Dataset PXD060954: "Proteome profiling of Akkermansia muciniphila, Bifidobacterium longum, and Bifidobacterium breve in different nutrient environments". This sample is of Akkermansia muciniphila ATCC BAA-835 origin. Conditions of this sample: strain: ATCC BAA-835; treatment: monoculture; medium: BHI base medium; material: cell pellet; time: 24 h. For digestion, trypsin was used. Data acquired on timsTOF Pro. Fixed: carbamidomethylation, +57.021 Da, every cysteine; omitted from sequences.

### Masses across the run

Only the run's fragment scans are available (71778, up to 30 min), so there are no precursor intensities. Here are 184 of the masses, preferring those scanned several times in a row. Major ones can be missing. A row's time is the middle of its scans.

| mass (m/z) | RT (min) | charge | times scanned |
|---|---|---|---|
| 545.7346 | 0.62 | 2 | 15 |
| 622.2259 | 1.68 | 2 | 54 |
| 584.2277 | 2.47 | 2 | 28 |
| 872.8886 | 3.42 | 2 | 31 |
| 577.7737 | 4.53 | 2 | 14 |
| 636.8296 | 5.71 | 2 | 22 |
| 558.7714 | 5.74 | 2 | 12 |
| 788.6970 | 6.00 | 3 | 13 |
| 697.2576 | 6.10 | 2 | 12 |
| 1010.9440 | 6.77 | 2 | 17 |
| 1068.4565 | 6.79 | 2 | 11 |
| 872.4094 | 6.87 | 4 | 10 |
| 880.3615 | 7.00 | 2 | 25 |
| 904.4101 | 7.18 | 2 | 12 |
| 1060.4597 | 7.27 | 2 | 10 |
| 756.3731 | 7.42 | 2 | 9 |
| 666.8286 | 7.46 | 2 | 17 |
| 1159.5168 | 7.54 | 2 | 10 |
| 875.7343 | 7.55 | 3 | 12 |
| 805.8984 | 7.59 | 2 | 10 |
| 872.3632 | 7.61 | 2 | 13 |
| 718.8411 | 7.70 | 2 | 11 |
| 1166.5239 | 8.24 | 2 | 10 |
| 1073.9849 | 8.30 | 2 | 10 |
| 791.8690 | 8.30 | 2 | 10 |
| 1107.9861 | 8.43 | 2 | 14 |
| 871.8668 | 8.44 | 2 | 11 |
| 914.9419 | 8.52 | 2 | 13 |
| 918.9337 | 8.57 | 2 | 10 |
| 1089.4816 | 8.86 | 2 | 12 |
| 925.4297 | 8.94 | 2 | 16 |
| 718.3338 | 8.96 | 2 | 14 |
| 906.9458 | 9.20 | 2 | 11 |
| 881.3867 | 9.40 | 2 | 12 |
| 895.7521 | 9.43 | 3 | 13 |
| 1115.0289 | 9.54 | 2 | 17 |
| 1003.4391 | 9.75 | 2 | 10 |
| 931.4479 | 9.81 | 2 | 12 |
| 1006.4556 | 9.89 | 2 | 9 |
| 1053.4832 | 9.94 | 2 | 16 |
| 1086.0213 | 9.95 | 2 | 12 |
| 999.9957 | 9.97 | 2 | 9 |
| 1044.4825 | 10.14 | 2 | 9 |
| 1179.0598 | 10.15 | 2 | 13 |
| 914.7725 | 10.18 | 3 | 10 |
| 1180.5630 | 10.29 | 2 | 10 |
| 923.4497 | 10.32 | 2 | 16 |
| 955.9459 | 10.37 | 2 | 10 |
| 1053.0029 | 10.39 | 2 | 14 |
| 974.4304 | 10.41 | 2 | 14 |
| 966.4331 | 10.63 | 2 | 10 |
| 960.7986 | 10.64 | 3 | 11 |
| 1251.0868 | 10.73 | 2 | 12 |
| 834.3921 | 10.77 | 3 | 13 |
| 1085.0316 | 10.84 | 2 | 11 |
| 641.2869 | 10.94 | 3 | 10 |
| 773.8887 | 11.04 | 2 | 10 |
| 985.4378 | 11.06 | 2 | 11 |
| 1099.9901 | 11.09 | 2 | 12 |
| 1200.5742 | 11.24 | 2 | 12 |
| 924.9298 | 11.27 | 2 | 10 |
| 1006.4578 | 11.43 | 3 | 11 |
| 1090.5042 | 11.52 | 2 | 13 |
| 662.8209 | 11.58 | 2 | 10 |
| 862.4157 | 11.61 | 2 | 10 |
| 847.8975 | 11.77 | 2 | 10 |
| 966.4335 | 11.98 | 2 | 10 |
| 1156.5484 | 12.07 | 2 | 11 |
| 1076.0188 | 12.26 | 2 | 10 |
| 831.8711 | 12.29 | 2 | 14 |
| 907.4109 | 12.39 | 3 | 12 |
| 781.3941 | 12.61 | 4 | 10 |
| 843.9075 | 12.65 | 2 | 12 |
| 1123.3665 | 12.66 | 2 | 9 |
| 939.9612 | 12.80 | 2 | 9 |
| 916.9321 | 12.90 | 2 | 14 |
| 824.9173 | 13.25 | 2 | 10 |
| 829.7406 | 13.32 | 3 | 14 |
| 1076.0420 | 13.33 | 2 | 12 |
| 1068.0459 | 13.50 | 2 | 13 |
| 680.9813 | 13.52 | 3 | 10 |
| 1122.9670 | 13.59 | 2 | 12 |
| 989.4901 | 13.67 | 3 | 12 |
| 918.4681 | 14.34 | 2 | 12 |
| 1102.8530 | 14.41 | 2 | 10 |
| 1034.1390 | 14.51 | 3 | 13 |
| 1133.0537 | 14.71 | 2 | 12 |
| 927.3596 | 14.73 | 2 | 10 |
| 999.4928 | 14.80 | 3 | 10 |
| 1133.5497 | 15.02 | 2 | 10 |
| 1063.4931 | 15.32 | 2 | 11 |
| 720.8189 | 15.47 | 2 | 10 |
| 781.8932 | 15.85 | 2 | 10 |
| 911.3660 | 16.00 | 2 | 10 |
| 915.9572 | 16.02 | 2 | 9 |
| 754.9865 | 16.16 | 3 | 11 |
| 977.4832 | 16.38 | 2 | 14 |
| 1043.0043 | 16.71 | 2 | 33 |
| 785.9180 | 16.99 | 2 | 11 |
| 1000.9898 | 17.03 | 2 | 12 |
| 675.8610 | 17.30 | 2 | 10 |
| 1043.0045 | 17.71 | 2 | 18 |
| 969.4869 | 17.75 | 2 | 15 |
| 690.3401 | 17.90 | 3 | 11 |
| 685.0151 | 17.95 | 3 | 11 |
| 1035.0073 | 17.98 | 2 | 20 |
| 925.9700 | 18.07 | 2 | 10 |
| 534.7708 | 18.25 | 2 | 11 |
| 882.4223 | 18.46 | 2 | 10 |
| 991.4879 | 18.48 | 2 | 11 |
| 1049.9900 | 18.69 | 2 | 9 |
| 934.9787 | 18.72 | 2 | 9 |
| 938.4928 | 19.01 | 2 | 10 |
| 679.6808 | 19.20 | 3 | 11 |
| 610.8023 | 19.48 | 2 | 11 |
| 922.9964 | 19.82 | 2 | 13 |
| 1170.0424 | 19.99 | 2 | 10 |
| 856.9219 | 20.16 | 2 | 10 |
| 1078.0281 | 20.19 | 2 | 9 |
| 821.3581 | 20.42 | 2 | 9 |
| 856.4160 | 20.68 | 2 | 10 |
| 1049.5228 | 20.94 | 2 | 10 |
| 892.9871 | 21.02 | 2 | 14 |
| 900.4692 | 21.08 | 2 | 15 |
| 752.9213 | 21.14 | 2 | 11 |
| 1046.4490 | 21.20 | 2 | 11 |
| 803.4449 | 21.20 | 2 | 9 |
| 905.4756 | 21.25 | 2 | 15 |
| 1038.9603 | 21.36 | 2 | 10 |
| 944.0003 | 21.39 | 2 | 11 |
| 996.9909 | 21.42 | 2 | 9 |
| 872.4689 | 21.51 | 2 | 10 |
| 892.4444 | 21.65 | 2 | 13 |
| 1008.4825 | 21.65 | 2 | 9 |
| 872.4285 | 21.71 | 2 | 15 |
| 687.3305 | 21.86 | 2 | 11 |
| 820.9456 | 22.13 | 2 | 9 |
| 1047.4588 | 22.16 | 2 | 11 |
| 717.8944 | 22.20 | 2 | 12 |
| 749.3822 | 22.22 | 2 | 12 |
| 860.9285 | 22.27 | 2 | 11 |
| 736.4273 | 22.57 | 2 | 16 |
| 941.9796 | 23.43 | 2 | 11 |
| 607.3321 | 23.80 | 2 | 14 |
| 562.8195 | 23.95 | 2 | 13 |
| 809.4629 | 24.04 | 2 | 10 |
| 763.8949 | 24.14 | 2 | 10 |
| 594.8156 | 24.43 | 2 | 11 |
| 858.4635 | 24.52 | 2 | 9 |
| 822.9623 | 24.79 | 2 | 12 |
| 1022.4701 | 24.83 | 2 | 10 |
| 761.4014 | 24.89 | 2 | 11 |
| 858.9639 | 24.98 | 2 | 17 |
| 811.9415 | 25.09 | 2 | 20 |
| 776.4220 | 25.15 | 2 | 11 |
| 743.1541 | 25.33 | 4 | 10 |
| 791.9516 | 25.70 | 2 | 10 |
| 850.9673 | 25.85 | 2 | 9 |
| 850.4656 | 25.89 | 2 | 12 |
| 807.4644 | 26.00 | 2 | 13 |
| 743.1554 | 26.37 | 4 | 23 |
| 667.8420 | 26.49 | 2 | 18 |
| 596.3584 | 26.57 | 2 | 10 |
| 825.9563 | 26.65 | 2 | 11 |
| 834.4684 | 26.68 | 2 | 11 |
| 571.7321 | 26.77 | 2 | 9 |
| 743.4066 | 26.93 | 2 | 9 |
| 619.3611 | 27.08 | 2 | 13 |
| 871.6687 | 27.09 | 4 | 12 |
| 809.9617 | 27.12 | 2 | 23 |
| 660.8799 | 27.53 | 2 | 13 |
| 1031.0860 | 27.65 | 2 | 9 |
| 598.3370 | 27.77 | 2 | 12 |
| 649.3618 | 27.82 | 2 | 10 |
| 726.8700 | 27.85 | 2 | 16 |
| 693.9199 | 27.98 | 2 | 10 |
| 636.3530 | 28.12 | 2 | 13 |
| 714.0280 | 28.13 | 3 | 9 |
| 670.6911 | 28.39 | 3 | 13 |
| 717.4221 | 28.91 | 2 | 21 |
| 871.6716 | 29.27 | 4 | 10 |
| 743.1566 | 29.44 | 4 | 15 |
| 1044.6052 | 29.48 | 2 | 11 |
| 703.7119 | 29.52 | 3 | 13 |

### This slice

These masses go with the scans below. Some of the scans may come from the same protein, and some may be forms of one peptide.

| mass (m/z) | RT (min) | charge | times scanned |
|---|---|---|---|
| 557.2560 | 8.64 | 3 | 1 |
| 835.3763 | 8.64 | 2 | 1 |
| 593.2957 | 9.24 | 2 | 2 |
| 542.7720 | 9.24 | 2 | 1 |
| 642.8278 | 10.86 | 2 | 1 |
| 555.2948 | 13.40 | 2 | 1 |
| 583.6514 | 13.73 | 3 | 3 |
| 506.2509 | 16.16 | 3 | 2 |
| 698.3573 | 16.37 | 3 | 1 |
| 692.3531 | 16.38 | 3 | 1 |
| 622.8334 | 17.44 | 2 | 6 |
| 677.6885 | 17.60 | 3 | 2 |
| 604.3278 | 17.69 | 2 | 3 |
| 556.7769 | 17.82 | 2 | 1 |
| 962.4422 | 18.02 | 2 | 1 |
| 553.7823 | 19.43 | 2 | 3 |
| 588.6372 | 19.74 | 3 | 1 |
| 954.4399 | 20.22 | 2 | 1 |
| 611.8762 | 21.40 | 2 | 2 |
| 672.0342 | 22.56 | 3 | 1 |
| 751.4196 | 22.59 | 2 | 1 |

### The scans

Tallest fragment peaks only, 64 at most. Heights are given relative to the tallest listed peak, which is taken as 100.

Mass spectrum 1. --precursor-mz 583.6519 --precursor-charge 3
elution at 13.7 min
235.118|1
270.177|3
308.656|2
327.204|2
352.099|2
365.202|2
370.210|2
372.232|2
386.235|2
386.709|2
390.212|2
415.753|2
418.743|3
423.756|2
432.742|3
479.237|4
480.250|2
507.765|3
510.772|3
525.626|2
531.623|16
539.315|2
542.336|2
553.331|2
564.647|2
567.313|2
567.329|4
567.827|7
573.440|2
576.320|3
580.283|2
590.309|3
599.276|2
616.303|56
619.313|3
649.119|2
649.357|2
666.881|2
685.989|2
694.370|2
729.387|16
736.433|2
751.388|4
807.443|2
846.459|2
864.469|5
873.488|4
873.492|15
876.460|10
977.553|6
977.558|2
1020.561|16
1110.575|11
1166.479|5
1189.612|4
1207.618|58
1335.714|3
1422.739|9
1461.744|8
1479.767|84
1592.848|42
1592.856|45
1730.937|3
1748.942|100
ID: GVIGSKPPHFLPESQR
Confidence: 99%
Matched peaks: 1748.942 precursor, 1479.767 y13, 1207.618 y10, 616.303 y5, 1592.856 y14, 531.623 y14^3, 729.387 y6, 1020.561 b10, 873.492 b9, 1110.575 y9, 876.460 y7, 1422.739 y12, 1461.744 y13-18, 479.237 internal-PPHF, 567.329 b11^2, 1189.612 y10-18, 1335.714 y11, 270.177 b3, 308.656 y5^2, 599.276 y5-17, 846.459 y15^2, 370.210 internal-GSKP, 736.433 b8, 365.202 y6^2, 390.212 y3, 564.647 y15^3, 542.336 b6, 327.204 b4, 235.118 internal-PH

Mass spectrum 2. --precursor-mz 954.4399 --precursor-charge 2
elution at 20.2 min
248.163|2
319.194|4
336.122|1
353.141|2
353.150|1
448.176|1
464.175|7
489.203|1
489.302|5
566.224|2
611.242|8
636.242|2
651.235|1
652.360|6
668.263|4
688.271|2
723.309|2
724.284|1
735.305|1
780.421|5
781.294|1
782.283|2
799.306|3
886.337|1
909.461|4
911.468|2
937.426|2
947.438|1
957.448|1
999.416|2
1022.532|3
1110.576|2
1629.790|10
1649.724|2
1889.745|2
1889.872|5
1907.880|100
ID: YDGQFGMSLEGAYGIATK
Confidence: 99%
Matched peaks: 1907.880 precursor, 1629.790 y16, 611.242 b5, 464.175 b4, 652.360 y6, 489.302 y5, 780.421 y8, 319.194 y3, 909.461 y9, 668.263 b6, 799.306 b7, 1022.532 y10, 999.416 b9, 248.163 y2, 782.283 b7-17, 886.337 b8, 336.122 b3, 651.235 b6-17, 781.294 b7-18

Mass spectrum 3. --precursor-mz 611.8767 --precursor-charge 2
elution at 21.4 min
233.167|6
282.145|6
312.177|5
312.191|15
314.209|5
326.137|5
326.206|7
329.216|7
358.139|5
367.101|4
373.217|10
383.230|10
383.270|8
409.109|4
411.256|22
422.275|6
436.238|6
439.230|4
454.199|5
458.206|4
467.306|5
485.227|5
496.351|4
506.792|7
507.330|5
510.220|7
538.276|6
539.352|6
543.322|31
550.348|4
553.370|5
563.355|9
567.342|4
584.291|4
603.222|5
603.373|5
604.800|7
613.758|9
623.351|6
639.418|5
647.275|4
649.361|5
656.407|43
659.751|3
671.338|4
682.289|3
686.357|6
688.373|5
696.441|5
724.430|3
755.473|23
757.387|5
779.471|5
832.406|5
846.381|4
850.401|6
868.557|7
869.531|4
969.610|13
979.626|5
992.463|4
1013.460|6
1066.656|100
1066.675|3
ID: GVPTIVLGIPTR
Confidence: 99%
Matched peaks: 1066.656 y10, 656.407 y6, 543.322 y5, 755.473 y7, 411.256 internal-VPTI, 312.191 internal-PTI, 969.610 y9, 373.217 y3, 868.557 y8, 539.352 a6, 567.342 b6

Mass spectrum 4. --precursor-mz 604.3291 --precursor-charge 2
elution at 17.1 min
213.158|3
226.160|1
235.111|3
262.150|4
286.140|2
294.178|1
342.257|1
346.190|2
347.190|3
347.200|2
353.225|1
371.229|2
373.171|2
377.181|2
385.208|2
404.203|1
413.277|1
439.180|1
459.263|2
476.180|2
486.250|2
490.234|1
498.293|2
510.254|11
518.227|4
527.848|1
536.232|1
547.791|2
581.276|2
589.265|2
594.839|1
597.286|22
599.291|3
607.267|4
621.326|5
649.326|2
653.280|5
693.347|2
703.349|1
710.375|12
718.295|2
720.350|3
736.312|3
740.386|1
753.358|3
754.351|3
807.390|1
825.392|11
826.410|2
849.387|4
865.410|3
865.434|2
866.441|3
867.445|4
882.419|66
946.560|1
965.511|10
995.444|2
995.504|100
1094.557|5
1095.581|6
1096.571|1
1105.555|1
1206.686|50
ID: IVLGDISYAEK
Confidence: 99%
Matched peaks: 995.504 y9, 882.419 y8, 597.286 y5, 710.375 y6, 510.254 y4, 825.392 y7, 1094.557 y10, 213.158 b2, 865.410 y8-17, 347.190 y3, 286.140 internal-LGD, 385.208 internal-VLGD, 498.293 b5, 373.171 internal-GDIS, 693.347 y6-17, 547.791 y10^2, 807.390 y7-18, 404.203 y7-18^2

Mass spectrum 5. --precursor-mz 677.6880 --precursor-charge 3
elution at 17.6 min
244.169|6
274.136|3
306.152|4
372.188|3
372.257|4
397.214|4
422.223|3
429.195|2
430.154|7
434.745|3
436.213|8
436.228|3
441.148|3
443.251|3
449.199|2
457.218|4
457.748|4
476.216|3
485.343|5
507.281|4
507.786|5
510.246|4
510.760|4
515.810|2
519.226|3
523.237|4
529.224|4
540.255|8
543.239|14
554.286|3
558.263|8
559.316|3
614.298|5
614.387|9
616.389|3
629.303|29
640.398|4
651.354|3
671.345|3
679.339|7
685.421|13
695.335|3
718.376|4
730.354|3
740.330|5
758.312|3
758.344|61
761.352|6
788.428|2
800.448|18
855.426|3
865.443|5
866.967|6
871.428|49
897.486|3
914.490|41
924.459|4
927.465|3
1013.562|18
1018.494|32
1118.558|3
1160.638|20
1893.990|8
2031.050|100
ID: HYGVTAELFVNDAELKPK
Confidence: 99%
Matched peaks: 2031.050 precursor, 758.344 b7, 871.428 b8, 914.490 y8, 1018.494 b9, 629.303 b6, 1160.638 y10, 800.448 y7, 1013.562 y9, 685.421 y6, 614.387 y5, 540.255 b5-18, 1893.990 y17, 558.263 b5, 436.213 b8^2, 430.154 internal-NDAE, 485.343 y4, 507.786 y9^2 M+1, 740.330 b7-18, 507.281 y9^2, 457.748 y8^2, 372.257 y3, 306.152 b6-18^2, 457.218 b4, 730.354 a7, 476.216 internal-FVND, 429.195 internal-DAEL

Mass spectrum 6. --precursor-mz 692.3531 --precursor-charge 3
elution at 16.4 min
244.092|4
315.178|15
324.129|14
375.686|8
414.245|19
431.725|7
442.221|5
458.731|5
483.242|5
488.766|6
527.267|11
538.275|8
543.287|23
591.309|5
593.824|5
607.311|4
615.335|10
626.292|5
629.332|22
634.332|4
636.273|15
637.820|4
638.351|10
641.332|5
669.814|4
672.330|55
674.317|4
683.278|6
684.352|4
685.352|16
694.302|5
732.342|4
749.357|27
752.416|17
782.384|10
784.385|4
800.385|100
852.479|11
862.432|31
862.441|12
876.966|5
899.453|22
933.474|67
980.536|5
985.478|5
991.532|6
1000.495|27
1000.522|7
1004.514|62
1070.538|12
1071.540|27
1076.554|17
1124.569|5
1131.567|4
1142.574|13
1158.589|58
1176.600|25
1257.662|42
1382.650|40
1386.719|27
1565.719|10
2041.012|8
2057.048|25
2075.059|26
ID: EGHPNTLIAAATVQEEVGT(-18.01)R
Confidence: 85%
Matched peaks: 800.385 y7, 933.474 b9, 1004.514 b10, 1158.589 b12-18, 672.330 y6, 1257.662 b13-18, 749.357 b7, 1071.540 y10, 1000.495 y9, 2075.059 precursor, 1176.600 b12, 543.287 y5, 899.453 y8, 629.332 b13-18^2, 414.245 y4, 315.178 y3, 636.273 b6, 324.129 b3, 1142.574 y11, 862.441 b8, 527.267 y10-18^2, 782.384 y7-18, 538.275 b11^2, 431.725 b8^2, 458.731 b9-17^2, 1124.569 y11-18, 607.311 y12^2

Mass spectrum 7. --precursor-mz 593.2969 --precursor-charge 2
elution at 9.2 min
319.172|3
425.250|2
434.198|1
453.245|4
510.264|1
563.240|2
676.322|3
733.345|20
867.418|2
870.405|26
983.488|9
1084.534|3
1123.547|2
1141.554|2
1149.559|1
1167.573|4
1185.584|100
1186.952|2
ID: TTIHGLEDGSR
Confidence: 99%
Matched peaks: 1185.584 precursor, 870.405 y8, 733.345 y7, 983.488 y9, 453.245 b4, 319.172 y3, 676.322 y6, 1084.534 y10, 563.240 y5, 425.250 a4, 867.418 b8, 510.264 b5, 434.198 y4

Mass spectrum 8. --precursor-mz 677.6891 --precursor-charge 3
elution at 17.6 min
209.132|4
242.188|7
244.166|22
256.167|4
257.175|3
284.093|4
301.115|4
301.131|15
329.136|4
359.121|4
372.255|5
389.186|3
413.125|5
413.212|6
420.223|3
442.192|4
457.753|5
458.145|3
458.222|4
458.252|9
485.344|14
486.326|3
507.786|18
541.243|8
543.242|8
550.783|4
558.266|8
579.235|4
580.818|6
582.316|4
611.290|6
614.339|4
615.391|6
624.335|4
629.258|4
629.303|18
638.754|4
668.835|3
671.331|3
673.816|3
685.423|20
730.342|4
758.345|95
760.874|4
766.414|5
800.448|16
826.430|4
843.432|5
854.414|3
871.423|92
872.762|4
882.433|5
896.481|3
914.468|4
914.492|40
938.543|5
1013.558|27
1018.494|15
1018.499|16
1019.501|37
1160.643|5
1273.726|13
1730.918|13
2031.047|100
Same precursor as scan 5 and at about the same time. Shared peaks include that scan's y3, y4, y6, y7, y8, y8^2, y9 and y10.
ID: HYGVTAELFVNDAELKPK
Confidence: 99%
Matched peaks: 2031.047 precursor, 758.345 b7, 871.423 b8, 914.492 y8, 1013.558 y9, 244.166 y2, 685.423 y6, 629.303 b6, 800.448 y7, 1018.499 b9, 301.131 b2, 485.344 y4, 1273.726 y11, 1730.918 y16, 558.266 b5, 242.188 internal-LK, 580.818 y10^2, 611.290 b6-18, 843.432 a8, 1160.643 y10, 457.753 y8^2, 372.255 y3, 301.115 internal-NDA, 673.816 b12^2, 896.481 y8-18

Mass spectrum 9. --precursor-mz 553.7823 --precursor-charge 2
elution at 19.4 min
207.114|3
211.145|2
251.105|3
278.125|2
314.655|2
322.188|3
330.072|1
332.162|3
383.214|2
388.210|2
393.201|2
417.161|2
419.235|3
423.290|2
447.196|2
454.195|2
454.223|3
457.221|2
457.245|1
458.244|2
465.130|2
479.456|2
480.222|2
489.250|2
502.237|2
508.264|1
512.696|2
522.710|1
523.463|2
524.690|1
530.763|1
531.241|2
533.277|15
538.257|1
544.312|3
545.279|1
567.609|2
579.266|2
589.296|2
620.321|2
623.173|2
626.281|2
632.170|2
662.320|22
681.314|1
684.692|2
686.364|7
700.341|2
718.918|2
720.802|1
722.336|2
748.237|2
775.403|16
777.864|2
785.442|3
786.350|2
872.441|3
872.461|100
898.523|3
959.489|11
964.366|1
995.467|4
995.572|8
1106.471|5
ID: FSPLENPFR
Confidence: 99%
Matched peaks: 872.461 y7, 662.320 y5, 775.403 y6, 533.277 y4, 959.489 y8, 207.114 a2, 419.235 y3, 322.188 y2, 332.162 b3, 388.210 y6^2, 545.279 precursor-17^2

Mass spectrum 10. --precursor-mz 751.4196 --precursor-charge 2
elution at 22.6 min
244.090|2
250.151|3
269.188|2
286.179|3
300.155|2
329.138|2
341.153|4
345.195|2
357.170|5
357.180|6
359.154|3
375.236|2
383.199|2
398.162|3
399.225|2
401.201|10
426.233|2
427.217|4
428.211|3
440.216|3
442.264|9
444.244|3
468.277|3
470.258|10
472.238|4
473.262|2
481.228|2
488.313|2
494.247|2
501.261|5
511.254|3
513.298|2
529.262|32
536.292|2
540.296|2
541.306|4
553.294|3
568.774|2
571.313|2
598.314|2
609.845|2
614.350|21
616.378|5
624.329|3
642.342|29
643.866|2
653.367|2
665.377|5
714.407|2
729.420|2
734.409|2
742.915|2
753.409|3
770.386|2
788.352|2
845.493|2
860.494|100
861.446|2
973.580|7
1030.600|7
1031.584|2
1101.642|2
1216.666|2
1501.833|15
ID: TALDAGIPFQLTVR
Confidence: 99%
Matched peaks: 860.494 y7, 529.262 b6, 642.342 b7, 614.350 a7, 1501.833 precursor, 401.201 b4, 442.264 internal-QLTV, 973.580 y8, 1030.600 y9, 665.377 y12^2, 616.378 y5, 472.238 b5, 511.254 b6-18, 624.329 b7-18, 286.179 b3, 444.244 a5, 375.236 y3, 1101.642 y10, 488.313 y4, 742.915 precursor-17^2, 300.155 internal-ALD, 1216.666 y11, 244.090 internal-DAG

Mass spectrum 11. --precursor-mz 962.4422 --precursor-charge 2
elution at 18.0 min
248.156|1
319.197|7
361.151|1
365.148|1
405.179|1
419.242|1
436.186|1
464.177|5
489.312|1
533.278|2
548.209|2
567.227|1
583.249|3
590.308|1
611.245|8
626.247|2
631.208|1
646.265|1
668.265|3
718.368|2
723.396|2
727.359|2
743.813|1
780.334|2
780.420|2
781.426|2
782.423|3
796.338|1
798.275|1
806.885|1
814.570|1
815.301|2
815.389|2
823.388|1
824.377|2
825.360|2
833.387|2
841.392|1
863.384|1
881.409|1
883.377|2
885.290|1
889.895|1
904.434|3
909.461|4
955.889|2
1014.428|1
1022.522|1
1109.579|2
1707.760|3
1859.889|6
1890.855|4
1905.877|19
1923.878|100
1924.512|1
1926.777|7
Compared with scan 2, this peptide measures about 16.00 Da heavier. Recurring here: that scan's b4, b5, b6, y2, y3, y8 and y9. Shifted by that mass: scan 2's b7 to 815.301.
ID: YDGQFGM(+15.99)SLEGAYGIATK
Confidence: 99%
Matched peaks: 1923.878 precursor, 611.245 b5, 319.197 y3, 464.177 b4, 909.461 y9, 668.265 b6, 583.249 a5, 723.396 y7, 780.420 y8, 1109.579 y11, 815.301 b7, 823.388 y16^2, 798.275 b7-17, 248.156 y2

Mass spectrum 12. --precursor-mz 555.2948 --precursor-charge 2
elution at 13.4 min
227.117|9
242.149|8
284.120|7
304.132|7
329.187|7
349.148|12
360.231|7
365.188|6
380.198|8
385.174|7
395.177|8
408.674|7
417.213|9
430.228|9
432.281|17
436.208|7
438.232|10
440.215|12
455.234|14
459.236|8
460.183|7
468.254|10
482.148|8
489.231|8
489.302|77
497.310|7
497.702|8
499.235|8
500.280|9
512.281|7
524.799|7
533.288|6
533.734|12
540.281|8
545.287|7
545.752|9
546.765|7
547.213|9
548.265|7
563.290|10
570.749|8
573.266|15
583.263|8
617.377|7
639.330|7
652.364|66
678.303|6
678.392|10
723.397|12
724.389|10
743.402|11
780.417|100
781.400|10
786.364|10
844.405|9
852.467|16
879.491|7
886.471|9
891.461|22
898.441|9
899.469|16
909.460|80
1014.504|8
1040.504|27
Against scan 2, this peptide measures about 798.29 Da lighter. The peaks in common include scan 2's y5, y6, y8 and y9.
ID: SLEGAYGIATK
Confidence: 99%
Matched peaks: 780.417 y8, 909.460 y9, 489.302 y5, 652.364 y6, 891.461 y9-18, 432.281 y4, 455.234 y9^2, 349.148 internal-GAYG, 440.215 b5-18, 723.397 y7, 844.405 b9-18, 242.149 internal-GIA, 678.303 b7

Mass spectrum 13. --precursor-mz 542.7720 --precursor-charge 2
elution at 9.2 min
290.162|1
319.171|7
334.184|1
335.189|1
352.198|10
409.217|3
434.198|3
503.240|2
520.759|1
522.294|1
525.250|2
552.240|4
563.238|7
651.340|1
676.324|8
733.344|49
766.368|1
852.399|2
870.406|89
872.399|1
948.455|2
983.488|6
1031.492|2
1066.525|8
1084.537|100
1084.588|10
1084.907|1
Against scan 7, this peptide measures about 101.05 Da lighter. The peaks in common include that scan's y3, y4, y5, y6, y7, y8 and y9. Shifted by that mass: scan 7's b4 to 352.198 (b3 here), b5 to 409.217 (b4 here), b8 to 766.368 (b7 here).
ID: TIHGLEDGSR
Confidence: 99%
Matched peaks: 1084.537 precursor, 870.406 y8, 733.344 y7, 352.198 b3, 676.324 y6, 563.238 y5, 319.171 y3, 983.488 y9, 409.217 b4, 434.198 y4, 852.399 y8-18, 766.368 b7, 522.294 b5, 651.340 b6, 334.184 b3-18

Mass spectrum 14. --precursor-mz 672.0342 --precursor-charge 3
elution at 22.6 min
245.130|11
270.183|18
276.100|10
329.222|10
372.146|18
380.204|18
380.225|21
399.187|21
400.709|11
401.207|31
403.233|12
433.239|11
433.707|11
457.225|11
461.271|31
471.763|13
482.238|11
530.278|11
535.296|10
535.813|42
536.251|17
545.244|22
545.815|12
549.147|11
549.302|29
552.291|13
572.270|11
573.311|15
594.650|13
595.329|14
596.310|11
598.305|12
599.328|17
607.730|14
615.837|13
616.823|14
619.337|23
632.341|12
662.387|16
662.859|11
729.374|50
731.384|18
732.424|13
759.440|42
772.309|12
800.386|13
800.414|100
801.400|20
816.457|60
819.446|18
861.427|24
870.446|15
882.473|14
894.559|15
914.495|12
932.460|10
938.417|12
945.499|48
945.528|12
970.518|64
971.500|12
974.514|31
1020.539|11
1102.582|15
ID: KTAEDALALGVEGPLMASLK
Confidence: 90%
Matched peaks: 800.414 b8, 970.518 b10, 816.457 y8, 729.374 b7, 945.499 y9, 759.440 y7, 549.302 y5, 545.244 b5, 380.225 y7^2, 599.328 y12-17^2, 662.387 y6, 400.709 b8^2, 329.222 y3-18, 535.296 b11^2

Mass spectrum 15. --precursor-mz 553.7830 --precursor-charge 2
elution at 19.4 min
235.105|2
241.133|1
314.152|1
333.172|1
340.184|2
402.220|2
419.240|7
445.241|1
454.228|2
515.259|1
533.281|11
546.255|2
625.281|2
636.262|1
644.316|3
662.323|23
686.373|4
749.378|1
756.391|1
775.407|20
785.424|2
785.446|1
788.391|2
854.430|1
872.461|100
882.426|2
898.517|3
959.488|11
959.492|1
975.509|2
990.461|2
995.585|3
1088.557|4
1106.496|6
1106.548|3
Same precursor as scan 9 and at about the same time. Recurring here: scan 9's y3, y4, y5, y6, y7 and y8.
ID: FSPLENPFR
Confidence: 99%
Matched peaks: 872.461 y7, 662.323 y5, 775.407 y6, 533.281 y4, 419.240 y3, 644.316 y5-18, 235.105 b2, 454.228 internal-PLEN, 340.184 internal-PLE, 314.152 b3-18, 445.241 b4, 959.492 y8

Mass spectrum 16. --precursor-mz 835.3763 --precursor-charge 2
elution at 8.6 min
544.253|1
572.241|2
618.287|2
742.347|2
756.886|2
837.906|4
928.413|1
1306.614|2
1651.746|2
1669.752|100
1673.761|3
ID: FSEAHGISGHEDEVR
Confidence: 90%
Matched peaks: 1669.752 precursor, 572.241 b5, 742.347 b7, 618.287 y11^2, 1306.614 y12, 928.413 y8

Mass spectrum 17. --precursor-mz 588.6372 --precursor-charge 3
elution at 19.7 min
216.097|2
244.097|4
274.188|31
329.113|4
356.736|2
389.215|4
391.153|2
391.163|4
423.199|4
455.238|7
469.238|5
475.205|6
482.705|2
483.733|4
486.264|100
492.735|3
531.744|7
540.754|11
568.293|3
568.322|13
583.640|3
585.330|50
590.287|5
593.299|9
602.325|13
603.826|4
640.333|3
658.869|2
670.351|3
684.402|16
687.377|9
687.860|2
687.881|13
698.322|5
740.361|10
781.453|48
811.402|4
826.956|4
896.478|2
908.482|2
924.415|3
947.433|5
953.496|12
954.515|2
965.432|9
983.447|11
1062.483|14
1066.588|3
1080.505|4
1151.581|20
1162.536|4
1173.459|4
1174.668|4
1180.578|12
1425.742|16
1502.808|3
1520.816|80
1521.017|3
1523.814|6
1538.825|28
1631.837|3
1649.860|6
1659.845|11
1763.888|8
ID: NEFGIHLGDPVVPDVR
Confidence: 99%
Matched peaks: 486.264 y4, 1520.816 y14, 585.330 y5, 781.453 y7, 274.188 y2, 684.402 y6, 1062.483 b10-18, 602.325 y11^2, 687.881 y13^2 M+1, 953.496 y9, 983.447 b9, 540.754 b10^2, 965.432 b9-18, 687.377 y13^2, 1763.888 precursor, 531.744 b10-18^2, 455.238 internal-FGIH, 1649.860 y15, 590.287 b11^2, 469.238 y4-17, 698.322 b6, 244.097 b2, 391.163 b3, 423.199 internal-HLGD, 389.215 y3, 811.402 b7, 1080.505 b10, 1162.536 b11-17, 1502.808 y14-18, 1066.588 y10, 1631.837 y15-18, 658.869 y12^2, 216.097 a2, 896.478 y8

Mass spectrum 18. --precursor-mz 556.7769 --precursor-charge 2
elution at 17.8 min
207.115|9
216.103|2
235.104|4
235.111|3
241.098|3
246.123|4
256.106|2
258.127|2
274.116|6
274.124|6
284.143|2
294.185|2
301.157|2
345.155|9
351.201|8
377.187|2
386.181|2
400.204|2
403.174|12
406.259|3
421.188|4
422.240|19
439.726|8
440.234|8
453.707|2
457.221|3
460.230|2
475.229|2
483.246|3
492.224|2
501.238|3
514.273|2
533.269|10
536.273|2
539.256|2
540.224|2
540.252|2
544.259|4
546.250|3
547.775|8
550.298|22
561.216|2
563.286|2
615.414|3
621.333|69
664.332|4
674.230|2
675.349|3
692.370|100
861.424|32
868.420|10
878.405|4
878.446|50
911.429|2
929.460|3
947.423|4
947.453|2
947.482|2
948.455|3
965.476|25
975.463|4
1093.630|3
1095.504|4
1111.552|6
ID: FSWAAQAGFK
Confidence: 99%
Matched peaks: 692.370 y7, 621.333 y6, 878.446 y8, 861.424 y8-17, 965.476 y9, 550.298 y5, 422.240 y4, 403.174 b3-18, 533.269 y5-17, 345.155 internal-SWA, 207.115 a2, 547.775 precursor-18^2, 351.201 y3, 439.726 y8^2, 274.116 internal-SW, 246.123 internal-SW-28, 421.188 b3, 235.111 b2, 483.246 y9^2, 457.221 internal-WAAQ, 948.455 b9-18, 675.349 y7-17, 492.224 b4, 947.482 y9-18, 294.185 y2, 256.106 internal-SW-18

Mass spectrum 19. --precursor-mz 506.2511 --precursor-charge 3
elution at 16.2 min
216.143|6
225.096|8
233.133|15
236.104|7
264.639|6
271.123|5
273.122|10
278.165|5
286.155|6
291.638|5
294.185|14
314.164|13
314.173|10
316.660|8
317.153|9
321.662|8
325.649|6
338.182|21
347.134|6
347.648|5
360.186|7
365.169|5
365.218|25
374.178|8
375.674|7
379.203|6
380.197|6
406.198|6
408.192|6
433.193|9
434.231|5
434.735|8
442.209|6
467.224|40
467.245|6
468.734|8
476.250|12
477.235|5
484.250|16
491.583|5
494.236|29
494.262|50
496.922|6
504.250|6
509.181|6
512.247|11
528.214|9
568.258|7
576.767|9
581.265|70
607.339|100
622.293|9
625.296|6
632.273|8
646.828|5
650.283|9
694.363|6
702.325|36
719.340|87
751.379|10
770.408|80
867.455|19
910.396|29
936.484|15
ID: no confident match

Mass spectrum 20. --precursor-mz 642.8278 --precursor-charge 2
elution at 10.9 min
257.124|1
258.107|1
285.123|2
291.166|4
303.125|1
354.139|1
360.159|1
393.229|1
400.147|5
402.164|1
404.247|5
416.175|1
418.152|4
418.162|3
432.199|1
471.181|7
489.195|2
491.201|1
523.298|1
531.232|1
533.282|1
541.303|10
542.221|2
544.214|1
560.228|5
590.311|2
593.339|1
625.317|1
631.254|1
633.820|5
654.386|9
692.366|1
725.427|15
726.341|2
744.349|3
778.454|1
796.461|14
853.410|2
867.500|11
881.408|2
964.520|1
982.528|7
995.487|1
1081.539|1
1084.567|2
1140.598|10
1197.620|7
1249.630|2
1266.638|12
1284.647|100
ID: SGGTDAAALHLSGK
Confidence: 99%
Matched peaks: 1284.647 precursor, 725.427 y7, 796.461 y8, 867.500 y9, 1140.598 y12, 541.303 y5, 654.386 y6, 471.181 b6-18, 982.528 y10, 1197.620 y13, 633.820 precursor-18^2, 404.247 y4, 400.147 b5-18, 560.228 b7, 291.166 y3, 418.152 b5, 744.349 b9, 489.195 b6, 285.123 b4-18, 881.408 b10, 590.311 y13-18^2, 542.221 b7-18, 726.341 b9-18, 853.410 a10, 533.282 y11-18^2, 258.107 internal-DAA, 523.298 y5-18, 964.520 y10-18, 631.254 b8, 303.125 b4, 432.199 b10-18^2, 1081.539 b12, 778.454 y8-18

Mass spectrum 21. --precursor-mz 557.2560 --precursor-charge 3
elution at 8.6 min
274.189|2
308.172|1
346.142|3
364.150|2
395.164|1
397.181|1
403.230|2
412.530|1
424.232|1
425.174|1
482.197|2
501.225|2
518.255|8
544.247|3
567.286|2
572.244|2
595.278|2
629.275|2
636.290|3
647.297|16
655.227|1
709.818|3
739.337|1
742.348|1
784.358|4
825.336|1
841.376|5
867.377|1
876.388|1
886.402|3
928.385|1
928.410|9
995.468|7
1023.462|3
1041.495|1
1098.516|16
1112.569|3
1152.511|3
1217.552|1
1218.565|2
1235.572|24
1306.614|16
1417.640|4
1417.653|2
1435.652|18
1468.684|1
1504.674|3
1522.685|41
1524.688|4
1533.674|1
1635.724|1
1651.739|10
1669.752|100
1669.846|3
The same neutral mass as scan 16, at another charge and at about the same time. Recurring here: that scan's b5, b7, y8 and y12.
ID: FSEAHGISGHEDEVR
Confidence: 99%
Matched peaks: 1669.752 precursor, 1522.685 y14, 1235.572 y11, 1435.652 y13, 1098.516 y10, 1306.614 y12, 647.297 y5, 928.410 y8, 518.255 y4, 995.468 a10, 841.376 y7, 1417.640 y13-18, 784.358 y6, 1504.674 y14-18, 1023.462 b10, 1152.511 b11, 886.402 b9, 346.142 b3-18, 544.247 a5, 709.818 y13-17^2, 572.244 b5, 501.225 y4-17, 364.150 b3, 403.230 y3, 274.189 y2, 1218.565 y11-18 M+1, 425.174 internal-SEAH, 1041.495 y9, 395.164 internal-EAHG, 1217.552 y11-18, 308.172 internal-HGI, 742.348 b7

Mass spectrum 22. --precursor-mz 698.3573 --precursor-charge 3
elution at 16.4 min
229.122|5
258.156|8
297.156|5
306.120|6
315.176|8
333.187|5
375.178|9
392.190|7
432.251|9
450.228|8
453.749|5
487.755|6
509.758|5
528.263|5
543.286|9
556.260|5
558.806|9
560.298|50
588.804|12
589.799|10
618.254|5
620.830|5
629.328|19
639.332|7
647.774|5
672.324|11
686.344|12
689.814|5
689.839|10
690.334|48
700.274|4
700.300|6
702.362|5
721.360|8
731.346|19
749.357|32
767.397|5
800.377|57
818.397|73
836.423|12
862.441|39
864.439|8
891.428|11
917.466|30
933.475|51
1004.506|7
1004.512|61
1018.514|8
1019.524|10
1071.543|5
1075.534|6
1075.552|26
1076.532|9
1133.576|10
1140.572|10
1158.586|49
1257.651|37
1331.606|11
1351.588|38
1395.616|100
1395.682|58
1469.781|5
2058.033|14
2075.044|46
Against scan 6, the neutral mass is about 18.01 Da heavier. Recurring here: that scan's b7, b8, b9 and b10. Shifted by that mass: scan 6's y3 to 333.187, y4 to 432.251, y6 to 690.334, y7 to 818.397, y8 to 917.466.
ID: EGHPNTLIAAATVQEEVGTR
Confidence: 99%
Matched peaks: 818.397 y7, 1004.512 b10, 800.377 y7-18, 933.475 b9, 1158.586 b12-18, 690.334 y6, 862.441 b8, 1257.651 b13-18, 749.357 b7, 917.466 y8, 1075.552 b11, 629.328 b13-18^2, 731.346 b7-18, 588.804 b12^2, 672.324 y6-18, 432.251 y4, 375.178 b7^2, 543.286 y5-18, 721.360 a7, 258.156 y2-18, 450.228 y8-18^2, 315.176 y3-18, 1018.514 y9, 306.120 b3-18, 702.362 b14^2, 1071.543 y10-18, 333.187 y3, 509.758 y9^2, 618.254 b6-18

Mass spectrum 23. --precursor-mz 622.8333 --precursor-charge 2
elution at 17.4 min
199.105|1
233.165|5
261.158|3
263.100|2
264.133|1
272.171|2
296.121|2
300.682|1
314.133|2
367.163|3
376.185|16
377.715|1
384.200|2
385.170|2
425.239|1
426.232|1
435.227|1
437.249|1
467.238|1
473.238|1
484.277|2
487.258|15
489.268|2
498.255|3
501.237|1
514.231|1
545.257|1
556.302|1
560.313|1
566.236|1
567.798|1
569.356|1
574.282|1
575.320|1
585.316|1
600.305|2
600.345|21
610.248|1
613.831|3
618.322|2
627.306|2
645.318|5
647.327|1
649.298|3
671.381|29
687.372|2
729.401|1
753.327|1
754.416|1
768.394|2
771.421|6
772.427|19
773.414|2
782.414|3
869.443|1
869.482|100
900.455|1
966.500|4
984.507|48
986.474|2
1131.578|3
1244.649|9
ID: LFDPTAITNPR
Confidence: 99%
Matched peaks: 869.482 y8, 984.507 y9, 671.381 y6, 600.345 y5, 772.427 y7, 376.185 b3, 487.258 y4, 645.318 b6, 233.165 a2, 966.500 y9-18, 613.831 precursor-18^2, 1131.578 y10, 261.158 b2, 272.171 y2, 314.133 internal-DPT, 263.100 internal-FD, 385.170 internal-DPTA, 627.306 b6-18, 484.277 internal-PTAIT, 296.121 internal-DPT-18, 473.238 b4, 574.282 b5, 426.232 internal-ITNP, 754.416 y7-18, 377.715 y7-18^2

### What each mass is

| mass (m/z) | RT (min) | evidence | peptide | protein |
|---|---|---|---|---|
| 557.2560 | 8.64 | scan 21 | FSEAHGISGHEDEVR | Glutamyl aminopeptidase (B2UR44) |
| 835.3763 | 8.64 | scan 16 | FSEAHGISGHEDEVR | Glutamyl aminopeptidase (B2UR44) |
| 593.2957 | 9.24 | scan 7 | TTIHGLEDGSR | Outer membrane protein beta-barrel domain-containing protein (B2UM61) |
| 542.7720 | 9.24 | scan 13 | TIHGLEDGSR | Outer membrane protein beta-barrel domain-containing protein (B2UM61) |
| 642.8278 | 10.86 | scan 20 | SGGTDAAALHLSGK | Glutamyl aminopeptidase (B2UR44) |
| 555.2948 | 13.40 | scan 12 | SLEGAYGIATK | Outer membrane protein beta-barrel domain-containing protein (B2UM61) |
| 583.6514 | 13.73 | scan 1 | GVIGSKPPHFLPESQR | Glutamyl aminopeptidase (B2UR44) |
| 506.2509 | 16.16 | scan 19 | unassigned | - |
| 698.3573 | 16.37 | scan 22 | EGHPNTLIAAATVQEEVGTR | Glutamyl aminopeptidase (B2UR44) |
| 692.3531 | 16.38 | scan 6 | EGHPNTLIAAATVQEEVGT(-18.01)R | Glutamyl aminopeptidase (B2UR44) |
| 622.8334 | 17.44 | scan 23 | LFDPTAITNPR | Glutamyl aminopeptidase (B2UR44) |
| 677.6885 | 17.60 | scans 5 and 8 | HYGVTAELFVNDAELKPK | Tetratricopeptide TPR_2 repeat protein (B2URI0) |
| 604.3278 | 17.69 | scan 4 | IVLGDISYAEK | Tetratricopeptide TPR_2 repeat protein (B2URI0) |
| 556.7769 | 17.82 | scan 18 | FSWAAQAGFK | Outer membrane protein beta-barrel domain-containing protein (B2UM61) |
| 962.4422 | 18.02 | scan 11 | YDGQFGM(+15.99)SLEGAYGIATK | Outer membrane protein beta-barrel domain-containing protein (B2UM61) |
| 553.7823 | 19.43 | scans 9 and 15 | FSPLENPFR | Glutamyl aminopeptidase (B2UR44) |
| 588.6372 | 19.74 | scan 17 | NEFGIHLGDPVVPDVR | Glutamyl aminopeptidase (B2UR44) |
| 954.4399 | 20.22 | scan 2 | YDGQFGMSLEGAYGIATK | Outer membrane protein beta-barrel domain-containing protein (B2UM61) |
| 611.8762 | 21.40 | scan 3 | GVPTIVLGIPTR | Glutamyl aminopeptidase (B2UR44) |
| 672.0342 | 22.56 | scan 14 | KTAEDALALGVEGPLMASLK | Tetratricopeptide TPR_2 repeat protein (B2URI0) |
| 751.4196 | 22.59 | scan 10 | TALDAGIPFQLTVR | Glutamyl aminopeptidase (B2UR44) |

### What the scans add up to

- Scans 1, 3, 6, 9, 10, 15, 16, 17, 20, 21, 22 and 23: 9 peptides of Glutamyl aminopeptidase (Amuc_1103, B2UR44). These scans cover residues 11-25, 109-124, 147-171, 196-215, 260-270, 278-291 and 293-318 of its 359 residues.
- Scans 2, 7, 11, 12, 13 and 18: 5 peptides of Outer membrane protein beta-barrel domain-containing protein (Amuc_1687, B2UM61). These scans cover residues 48-65, 157-167 and 176-185 of its 222 residues.
- Scans 4, 5, 8 and 14: 3 peptides of Tetratricopeptide TPR_2 repeat protein (Amuc_1240, B2URI0). These scans cover residues 696-726 and 734-751 of its 795 residues.